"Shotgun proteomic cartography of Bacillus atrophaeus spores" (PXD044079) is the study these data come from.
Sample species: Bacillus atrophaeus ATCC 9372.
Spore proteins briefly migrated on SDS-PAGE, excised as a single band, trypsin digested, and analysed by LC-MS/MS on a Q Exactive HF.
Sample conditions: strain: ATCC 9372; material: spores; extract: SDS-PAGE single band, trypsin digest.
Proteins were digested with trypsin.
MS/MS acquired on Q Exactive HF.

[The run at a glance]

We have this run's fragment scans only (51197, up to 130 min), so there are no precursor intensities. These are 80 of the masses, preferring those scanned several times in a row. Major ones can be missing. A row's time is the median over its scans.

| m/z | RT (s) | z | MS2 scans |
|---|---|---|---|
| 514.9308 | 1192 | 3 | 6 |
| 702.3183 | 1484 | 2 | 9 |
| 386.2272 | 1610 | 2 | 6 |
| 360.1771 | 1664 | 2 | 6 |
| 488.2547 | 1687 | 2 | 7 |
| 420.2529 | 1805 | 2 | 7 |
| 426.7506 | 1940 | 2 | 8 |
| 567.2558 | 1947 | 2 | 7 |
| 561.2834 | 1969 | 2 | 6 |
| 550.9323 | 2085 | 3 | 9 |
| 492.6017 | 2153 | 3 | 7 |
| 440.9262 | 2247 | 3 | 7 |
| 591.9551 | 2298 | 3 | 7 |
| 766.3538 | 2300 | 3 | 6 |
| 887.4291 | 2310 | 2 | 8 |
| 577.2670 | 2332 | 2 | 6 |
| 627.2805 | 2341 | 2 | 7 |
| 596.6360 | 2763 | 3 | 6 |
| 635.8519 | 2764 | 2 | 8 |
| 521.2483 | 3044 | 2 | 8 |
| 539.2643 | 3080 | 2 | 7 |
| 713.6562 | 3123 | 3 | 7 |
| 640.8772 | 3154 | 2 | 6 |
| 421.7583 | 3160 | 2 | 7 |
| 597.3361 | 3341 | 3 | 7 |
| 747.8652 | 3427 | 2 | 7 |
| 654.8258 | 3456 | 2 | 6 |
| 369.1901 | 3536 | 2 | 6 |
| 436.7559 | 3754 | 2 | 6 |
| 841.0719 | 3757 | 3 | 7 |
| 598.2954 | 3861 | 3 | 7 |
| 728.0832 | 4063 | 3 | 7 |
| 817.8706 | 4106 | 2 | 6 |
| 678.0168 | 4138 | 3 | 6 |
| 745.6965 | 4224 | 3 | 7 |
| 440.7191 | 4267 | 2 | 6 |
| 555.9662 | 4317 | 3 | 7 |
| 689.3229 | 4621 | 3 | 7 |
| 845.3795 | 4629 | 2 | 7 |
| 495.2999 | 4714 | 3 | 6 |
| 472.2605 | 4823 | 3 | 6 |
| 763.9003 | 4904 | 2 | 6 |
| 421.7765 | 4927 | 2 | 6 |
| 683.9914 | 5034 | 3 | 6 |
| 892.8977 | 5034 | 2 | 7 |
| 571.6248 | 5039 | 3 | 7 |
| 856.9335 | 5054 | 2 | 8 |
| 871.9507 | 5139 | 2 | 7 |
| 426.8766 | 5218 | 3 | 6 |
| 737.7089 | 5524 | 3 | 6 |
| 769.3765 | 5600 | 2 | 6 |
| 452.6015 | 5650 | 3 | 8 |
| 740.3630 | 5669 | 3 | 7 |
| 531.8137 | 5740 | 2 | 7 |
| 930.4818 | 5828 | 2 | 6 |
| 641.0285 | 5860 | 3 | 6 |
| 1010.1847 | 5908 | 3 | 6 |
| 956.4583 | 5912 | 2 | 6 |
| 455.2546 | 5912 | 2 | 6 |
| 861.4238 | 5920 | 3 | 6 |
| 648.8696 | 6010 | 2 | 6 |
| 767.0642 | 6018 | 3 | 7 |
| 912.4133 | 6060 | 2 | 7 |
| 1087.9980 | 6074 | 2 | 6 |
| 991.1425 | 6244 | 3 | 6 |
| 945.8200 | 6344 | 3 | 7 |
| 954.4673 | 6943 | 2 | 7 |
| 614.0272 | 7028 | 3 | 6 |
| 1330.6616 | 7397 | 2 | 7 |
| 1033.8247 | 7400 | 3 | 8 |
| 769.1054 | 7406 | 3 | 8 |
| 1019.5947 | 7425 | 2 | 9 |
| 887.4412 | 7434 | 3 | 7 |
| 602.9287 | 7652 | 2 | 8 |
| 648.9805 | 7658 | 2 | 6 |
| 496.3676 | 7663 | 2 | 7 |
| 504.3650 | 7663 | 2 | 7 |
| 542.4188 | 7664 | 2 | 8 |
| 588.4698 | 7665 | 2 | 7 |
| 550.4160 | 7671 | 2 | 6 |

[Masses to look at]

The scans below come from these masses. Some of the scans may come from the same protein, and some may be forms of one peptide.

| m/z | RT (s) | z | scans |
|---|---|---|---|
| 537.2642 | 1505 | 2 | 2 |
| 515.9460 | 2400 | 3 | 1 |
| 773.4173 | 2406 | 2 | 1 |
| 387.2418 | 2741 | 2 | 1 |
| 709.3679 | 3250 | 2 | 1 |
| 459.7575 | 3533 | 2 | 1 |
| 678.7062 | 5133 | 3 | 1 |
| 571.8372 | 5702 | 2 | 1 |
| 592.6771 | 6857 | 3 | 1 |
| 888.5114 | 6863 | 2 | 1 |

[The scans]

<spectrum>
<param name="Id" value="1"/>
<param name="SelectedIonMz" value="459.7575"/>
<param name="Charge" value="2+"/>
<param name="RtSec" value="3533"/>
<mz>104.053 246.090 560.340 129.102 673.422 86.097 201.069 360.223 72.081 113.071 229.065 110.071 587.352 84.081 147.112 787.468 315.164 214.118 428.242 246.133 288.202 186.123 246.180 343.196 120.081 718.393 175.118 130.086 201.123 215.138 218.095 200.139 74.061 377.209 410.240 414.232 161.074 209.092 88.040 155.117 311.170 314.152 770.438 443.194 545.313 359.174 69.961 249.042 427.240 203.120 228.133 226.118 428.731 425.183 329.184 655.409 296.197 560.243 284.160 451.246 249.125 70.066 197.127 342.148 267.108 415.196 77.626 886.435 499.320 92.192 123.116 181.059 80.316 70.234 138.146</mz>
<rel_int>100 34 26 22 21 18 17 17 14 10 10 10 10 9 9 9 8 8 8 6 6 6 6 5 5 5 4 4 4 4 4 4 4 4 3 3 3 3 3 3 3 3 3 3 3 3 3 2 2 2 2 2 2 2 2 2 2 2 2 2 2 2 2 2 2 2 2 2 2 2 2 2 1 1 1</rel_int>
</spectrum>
Annotated peaks:
* 147.112 = y1
* 246.180 = y2
* 360.223 = y3
* 560.340 = y5
* 673.422 = y6
* 787.468 = y7
* 246.090 = b2
* 359.174 = b3
* 129.102 = y1-H2O
* 130.086 = y1-NH3
* 343.196 = y3-NH3
* 655.409 = y6-H2O
* 770.438 = y7-NH3
* 229.065 = b2-NH3
* 342.148 = b3-NH3
* 443.194 = b4-NH3
* 218.095 = a2
* 451.246 = prec-NH3²⁺
* 186.123 = int(VN-CO)
* 197.127 = int(LT-H2O)
* 200.139 = int(NL-CO)
* 201.123 = int(TV)
* 214.118 = int(VN)
* 215.138 = int(LT)
* 228.133 = int(NL)
* 311.170 = int(NLT-H2O)
* 315.164 = int(TVN)
* 329.184 = int(NLT)
* 414.232 = int(TVNV)
* 72.081 = immonium V
* 74.061 = immonium T
* 84.081 = immonium K-NH3
* 86.097 = immonium L/I
* 104.053 = immonium M
Proposed sequence: MNLTVNVK, 99%

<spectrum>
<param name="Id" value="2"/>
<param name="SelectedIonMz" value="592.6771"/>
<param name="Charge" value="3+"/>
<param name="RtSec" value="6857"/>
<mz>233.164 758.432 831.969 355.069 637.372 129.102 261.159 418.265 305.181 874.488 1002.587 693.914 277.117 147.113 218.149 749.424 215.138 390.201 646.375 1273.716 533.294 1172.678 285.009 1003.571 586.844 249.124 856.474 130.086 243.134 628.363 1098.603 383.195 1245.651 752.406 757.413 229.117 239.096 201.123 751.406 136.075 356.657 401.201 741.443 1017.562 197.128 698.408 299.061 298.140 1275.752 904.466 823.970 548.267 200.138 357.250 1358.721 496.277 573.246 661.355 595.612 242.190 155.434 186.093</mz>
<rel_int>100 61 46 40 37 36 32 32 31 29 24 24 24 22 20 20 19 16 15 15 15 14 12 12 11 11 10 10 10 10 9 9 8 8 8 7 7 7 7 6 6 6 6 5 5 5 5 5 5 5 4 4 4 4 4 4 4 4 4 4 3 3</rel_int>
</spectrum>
Annotated peaks:
* 147.113 = y1
* 218.149 = y2
* 305.181 = y3
* 418.265 = y4
* 533.294 = y5
* 646.375 = y6
* 874.488 = y8
* 1002.587 = y9
* 1172.678 = y11
* 586.844 = y11²⁺
* 637.372 = y12²⁺
* 693.914 = y13²⁺
* 758.432 = y14²⁺
* 831.969 = y15²⁺
* 261.159 = b2
* 390.201 = b3
* 661.355 = b6
* 1017.562 = b9
* 129.102 = y1-H2O
* 130.086 = y1-NH3
* 200.138 = y2-H2O
* 201.123 = y2-NH3
* 628.363 = y6-H2O
* 741.443 = y7-H2O
* 856.474 = y8-H2O
* 749.424 = y14-H2O²⁺
* 233.164 = a2
* 197.128 = int(IT-H2O)
* 215.138 = int(IT)
* 229.117 = int(DI)
* 243.134 = int(EI)
* 249.124 = int(FE-CO)
* 277.117 = int(FE)
* 401.201 = int(EITG)
Proposed sequence: LFEITGLKDIIDISAK, 99%

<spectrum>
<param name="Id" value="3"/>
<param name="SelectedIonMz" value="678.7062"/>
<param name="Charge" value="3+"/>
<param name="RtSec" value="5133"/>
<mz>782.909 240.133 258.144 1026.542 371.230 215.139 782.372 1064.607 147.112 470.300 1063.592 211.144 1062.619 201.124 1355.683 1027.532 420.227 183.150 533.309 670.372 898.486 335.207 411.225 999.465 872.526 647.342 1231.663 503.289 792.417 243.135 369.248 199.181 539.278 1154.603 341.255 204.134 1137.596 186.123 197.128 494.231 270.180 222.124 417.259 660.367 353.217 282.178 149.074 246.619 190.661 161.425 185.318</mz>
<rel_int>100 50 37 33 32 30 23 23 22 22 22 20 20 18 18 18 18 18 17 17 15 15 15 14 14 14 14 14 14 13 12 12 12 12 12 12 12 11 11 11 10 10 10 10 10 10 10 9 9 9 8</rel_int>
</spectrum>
Annotated peaks:
* 147.112 = y1
* 420.227 = y3
* 533.309 = y4
* 670.372 = y5
* 898.486 = y7
* 1026.542 = y9
* 1154.603 = y10
* 782.909 = y14²⁺
* 258.144 = b2
* 371.230 = b3
* 470.300 = b4
* 240.133 = b2-H2O
* 353.217 = b3-H2O
* 183.150 = int(PL-CO)
* 197.128 = int(VP)
* 211.144 = int(PL)
* 341.255 = int(KLV)
* 411.225 = int(PLAE)
Proposed sequence: EKLVPLAEQGADIHIC[Carbamidomethyl]LK, 99%

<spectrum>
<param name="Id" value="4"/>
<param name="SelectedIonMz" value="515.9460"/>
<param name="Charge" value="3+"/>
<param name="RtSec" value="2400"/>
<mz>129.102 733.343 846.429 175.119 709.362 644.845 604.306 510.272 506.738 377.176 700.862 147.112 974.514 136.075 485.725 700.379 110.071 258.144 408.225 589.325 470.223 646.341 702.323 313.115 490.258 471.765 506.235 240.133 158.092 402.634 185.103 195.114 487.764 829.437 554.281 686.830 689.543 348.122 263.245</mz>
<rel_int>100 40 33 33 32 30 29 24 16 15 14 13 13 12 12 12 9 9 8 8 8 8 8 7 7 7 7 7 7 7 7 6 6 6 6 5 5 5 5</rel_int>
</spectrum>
Annotated peaks:
* 175.119 = y1
* 377.176 = y3
* 490.258 = y4
* 604.306 = y5
* 733.343 = y6
* 846.429 = y7
* 974.514 = y8
* 487.764 = y8²⁺
* 644.845 = y12²⁺
* 709.362 = y13²⁺
* 258.144 = b2
* 471.765 = b9²⁺
* 158.092 = y1-NH3
* 700.862 = y13-NH3²⁺
* 240.133 = b2-H2O
* 510.272 = prec-NH3³⁺
Proposed sequence: KEGGSLKLENLSDR, 99%

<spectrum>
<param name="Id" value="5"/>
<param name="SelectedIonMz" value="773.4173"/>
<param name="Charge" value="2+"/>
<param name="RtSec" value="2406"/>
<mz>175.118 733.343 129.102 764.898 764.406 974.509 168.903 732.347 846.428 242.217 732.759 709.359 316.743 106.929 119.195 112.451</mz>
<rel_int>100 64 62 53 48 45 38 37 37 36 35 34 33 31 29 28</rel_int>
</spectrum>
Same neutral mass as scan 4, at another charge and at about the same time. The peaks in common include that scan's y1, y6, y7, y8 and y13²⁺.
Annotated peaks:
* 175.118 = y1
* 733.343 = y6
* 846.428 = y7
* 974.509 = y8
* 709.359 = y13²⁺
* 764.406 = prec-H2O²⁺
* 764.898 = prec-NH3²⁺
Proposed sequence: KEGGSLKLENLSDR, 90%

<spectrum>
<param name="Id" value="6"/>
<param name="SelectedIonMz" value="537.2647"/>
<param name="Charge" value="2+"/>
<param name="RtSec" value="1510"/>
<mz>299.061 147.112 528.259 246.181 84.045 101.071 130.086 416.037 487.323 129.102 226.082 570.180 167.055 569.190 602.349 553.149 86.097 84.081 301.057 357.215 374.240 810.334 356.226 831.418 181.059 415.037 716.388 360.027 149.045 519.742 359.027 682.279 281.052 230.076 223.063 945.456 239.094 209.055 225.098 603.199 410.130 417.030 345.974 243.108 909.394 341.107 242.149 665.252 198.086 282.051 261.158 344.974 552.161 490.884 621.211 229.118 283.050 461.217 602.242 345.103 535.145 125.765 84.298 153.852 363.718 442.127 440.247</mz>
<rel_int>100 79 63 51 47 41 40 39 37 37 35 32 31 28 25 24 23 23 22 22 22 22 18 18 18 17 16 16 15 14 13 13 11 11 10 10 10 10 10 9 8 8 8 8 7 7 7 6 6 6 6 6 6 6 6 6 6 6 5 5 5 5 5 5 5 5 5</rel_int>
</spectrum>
Annotated peaks:
* 147.112 = y1
* 246.181 = y2
* 374.240 = y3
* 487.323 = y4
* 602.349 = y5
* 716.388 = y6
* 831.418 = y7
* 945.456 = y8
* 243.108 = b2
* 129.102 = y1-H2O
* 130.086 = y1-NH3
* 356.226 = y3-H2O
* 357.215 = y3-NH3
* 225.098 = b2-H2O
* 226.082 = b2-NH3
* 341.107 = b3-NH3
* 569.190 = b5-H2O
* 570.180 = b5-NH3
* 682.279 = b6-H2O
* 810.334 = b7-H2O
* 101.071 = a1
* 528.259 = prec-H2O²⁺
* 229.118 = int(DI)
* 230.076 = int(ND)
* 242.149 = int(IQ)
* 345.103 = int(DND)
* 84.045 = immonium Q-NH3
* 84.081 = immonium K-NH3
* 86.097 = immonium L/I
Proposed sequence: QNDNDIQVK, 99%

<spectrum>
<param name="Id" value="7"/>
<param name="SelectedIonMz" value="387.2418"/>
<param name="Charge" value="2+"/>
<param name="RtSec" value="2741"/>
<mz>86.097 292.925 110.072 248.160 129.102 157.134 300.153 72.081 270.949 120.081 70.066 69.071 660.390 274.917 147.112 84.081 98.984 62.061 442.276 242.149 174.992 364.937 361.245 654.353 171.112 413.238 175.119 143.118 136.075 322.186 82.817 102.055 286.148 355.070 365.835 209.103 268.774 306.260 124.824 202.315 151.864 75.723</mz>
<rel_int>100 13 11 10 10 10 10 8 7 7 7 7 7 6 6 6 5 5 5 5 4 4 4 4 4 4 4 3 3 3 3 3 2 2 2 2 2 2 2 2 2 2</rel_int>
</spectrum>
Annotated peaks:
* 147.112 = y1
* 248.160 = y2
* 361.245 = y3
* 660.390 = y6
* 171.112 = b2
* 300.153 = b3
* 413.238 = b4
* 129.102 = y1-H2O
* 322.186 = y6-NH3²⁺
* 143.118 = a2
* 84.081 = immonium K-NH3
* 86.097 = immonium L/I
* 102.055 = immonium E
Proposed sequence: IGEIITK, 99%

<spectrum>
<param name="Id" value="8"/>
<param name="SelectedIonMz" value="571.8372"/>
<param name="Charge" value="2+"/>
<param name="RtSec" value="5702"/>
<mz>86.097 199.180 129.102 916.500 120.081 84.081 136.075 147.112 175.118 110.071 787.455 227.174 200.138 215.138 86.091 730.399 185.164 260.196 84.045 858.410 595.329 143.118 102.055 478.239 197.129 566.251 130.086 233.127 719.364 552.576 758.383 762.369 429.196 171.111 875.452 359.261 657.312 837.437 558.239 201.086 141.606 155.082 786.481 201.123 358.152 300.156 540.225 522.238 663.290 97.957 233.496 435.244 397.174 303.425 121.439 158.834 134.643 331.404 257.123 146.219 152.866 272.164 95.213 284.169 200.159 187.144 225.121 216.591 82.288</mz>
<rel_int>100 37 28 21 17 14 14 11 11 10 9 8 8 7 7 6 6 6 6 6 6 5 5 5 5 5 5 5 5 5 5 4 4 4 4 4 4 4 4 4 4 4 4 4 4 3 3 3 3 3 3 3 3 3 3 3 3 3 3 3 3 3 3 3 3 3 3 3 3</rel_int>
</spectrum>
Annotated peaks:
* 147.112 = y1
* 260.196 = y2
* 359.261 = y3
* 787.455 = y7
* 916.500 = y8
* 227.174 = b2
* 129.102 = y1-H2O
* 130.086 = y1-NH3
* 199.180 = a2
* 429.196 = int(LEDA)
* 84.045 = immonium E-H2O
* 84.081 = immonium K-NH3
* 86.097 = immonium L/I
* 102.055 = immonium E
Proposed sequence: LLEDAEIVLK, 99%

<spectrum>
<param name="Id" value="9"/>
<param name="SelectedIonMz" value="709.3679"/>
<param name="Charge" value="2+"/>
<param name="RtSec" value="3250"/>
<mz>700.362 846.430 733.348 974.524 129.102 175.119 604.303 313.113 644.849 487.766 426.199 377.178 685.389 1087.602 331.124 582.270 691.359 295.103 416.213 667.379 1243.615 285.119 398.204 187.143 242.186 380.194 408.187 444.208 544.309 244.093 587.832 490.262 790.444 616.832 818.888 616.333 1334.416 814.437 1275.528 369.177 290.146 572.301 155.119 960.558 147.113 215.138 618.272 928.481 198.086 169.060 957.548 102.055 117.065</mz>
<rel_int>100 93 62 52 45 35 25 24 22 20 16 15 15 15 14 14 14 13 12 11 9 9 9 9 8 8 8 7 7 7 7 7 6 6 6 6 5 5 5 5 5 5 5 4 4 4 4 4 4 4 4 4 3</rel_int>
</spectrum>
Against scan 4, this peptide measures about 128.09 Da lighter. Recurring here: scan 4's y3, y4, y5, y6, y7, y8, y8²⁺ and y12²⁺.
Annotated peaks:
* 175.119 = y1
* 290.146 = y2
* 377.178 = y3
* 490.262 = y4
* 604.303 = y5
* 733.348 = y6
* 846.430 = y7
* 974.524 = y8
* 487.766 = y8²⁺
* 1087.602 = y9
* 544.309 = y9²⁺
* 587.832 = y10²⁺
* 616.333 = y11²⁺
* 644.849 = y12²⁺
* 244.093 = b3
* 331.124 = b4
* 444.208 = b5
* 572.301 = b6
* 685.389 = b7
* 814.437 = b8
* 928.481 = b9
* 1243.615 = b12
* 169.060 = b2-H2O
* 313.113 = b4-H2O
* 426.199 = b5-H2O
* 667.379 = b7-H2O
* 102.055 = a1
* 416.213 = a5
* 700.362 = prec-H2O²⁺
* 242.186 = int(LK)
* 616.832 = y11²⁺+i
Proposed sequence: EGGSLKLENLSDR, 99%

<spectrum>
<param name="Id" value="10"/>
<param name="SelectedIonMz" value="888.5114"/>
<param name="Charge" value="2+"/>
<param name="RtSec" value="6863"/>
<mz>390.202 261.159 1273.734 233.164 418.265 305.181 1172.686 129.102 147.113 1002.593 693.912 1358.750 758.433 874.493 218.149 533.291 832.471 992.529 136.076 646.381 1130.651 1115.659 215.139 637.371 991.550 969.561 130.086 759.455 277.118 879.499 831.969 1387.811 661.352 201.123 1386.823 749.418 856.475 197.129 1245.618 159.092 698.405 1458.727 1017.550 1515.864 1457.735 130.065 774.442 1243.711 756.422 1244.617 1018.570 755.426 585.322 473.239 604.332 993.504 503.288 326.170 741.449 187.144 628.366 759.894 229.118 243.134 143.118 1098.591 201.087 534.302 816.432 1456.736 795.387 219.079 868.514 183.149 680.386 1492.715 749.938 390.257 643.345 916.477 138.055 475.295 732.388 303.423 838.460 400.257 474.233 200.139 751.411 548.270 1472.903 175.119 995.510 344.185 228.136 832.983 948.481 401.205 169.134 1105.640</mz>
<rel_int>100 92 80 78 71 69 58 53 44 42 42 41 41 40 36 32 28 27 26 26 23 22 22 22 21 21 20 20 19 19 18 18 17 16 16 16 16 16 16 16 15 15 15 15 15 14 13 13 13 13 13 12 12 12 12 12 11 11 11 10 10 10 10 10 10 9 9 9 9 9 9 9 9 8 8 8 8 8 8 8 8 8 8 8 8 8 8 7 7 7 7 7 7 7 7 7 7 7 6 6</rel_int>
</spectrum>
The same neutral mass as scan 2, at another charge and at about the same time. The peaks in common include that scan's y6, y8, y9, y11, y12²⁺, y13²⁺, y14²⁺ and y15²⁺.
Annotated peaks:
* 147.113 = y1
* 218.149 = y2
* 305.181 = y3
* 418.265 = y4
* 533.291 = y5
* 646.381 = y6
* 759.455 = y7
* 874.493 = y8
* 1002.593 = y9
* 1115.659 = y10
* 1172.686 = y11
* 1273.734 = y12
* 637.371 = y12²⁺
* 1386.823 = y13
* 693.912 = y13²⁺
* 1515.864 = y14
* 758.433 = y14²⁺
* 831.969 = y15²⁺
* 261.159 = b2
* 390.202 = b3
* 503.288 = b4
* 604.332 = b5
* 661.352 = b6
* 774.442 = b7
* 1017.550 = b9
* 1130.651 = b10
* 1243.711 = b11
* 1358.750 = b12
* 129.102 = y1-H2O
* 130.086 = y1-NH3
* 200.139 = y2-H2O
* 201.123 = y2-NH3
* 400.257 = y4-H2O
* 628.366 = y6-H2O
* 741.449 = y7-H2O
* 856.475 = y8-H2O
* 749.418 = y14-H2O²⁺
* 643.345 = b6-H2O
* 756.422 = b7-H2O
* 233.164 = a2
* 879.499 = prec-H2O²⁺
* 187.144 = int(IT-CO)
* 197.129 = int(IT-H2O)
* 215.139 = int(IT)
* 229.118 = int(DI)
* 243.134 = int(EI)
* 277.118 = int(FE)
* 401.205 = int(EITG)
* 832.471 = y15²⁺+i
Proposed sequence: LFEITGLKDIIDISAK, 99%

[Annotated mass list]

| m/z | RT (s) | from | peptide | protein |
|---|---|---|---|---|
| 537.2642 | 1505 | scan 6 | QNDNDIQVK | Anti-sigma factor antagonist (A0ABM5M601) |
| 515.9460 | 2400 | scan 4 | KEGGSLKLENLSDR | Anti-sigma factor antagonist (A0ABM5M601) |
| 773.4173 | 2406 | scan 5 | KEGGSLKLENLSDR | Anti-sigma factor antagonist (A0ABM5M601) |
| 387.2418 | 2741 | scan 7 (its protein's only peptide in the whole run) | IGEIITK | Topological determinant of cell division (A0ABN3ZFK1) (rests on one peptide) |
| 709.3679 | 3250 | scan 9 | EGGSLKLENLSDR | Anti-sigma factor antagonist (A0ABM5M601) |
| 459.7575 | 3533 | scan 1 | MNLTVNVK | Anti-sigma factor antagonist (A0ABM5M601) |
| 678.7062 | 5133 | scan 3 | EKLVPLAEQGADIHIC[Carbamidomethyl]LK | Anti-sigma factor antagonist (A0ABM5M601) |
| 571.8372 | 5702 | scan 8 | LLEDAEIVLK | HTH cro/C1-type domain-containing protein (A0ABM5LYC3) |
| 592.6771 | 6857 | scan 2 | LFEITGLKDIIDISAK | Anti-sigma factor antagonist (A0ABM5M601) |
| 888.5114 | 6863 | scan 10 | LFEITGLKDIIDISAK | Anti-sigma factor antagonist (A0ABM5M601) |

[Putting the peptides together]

- Scans 1, 2, 3, 4, 5, 6, 9 and 10: 6 peptides of Anti-sigma factor antagonist (BATR1942_21095, A0ABM5M601). These scans cover residues 1-17, 32-49, 71-84 and 88-103 of its 109 residues.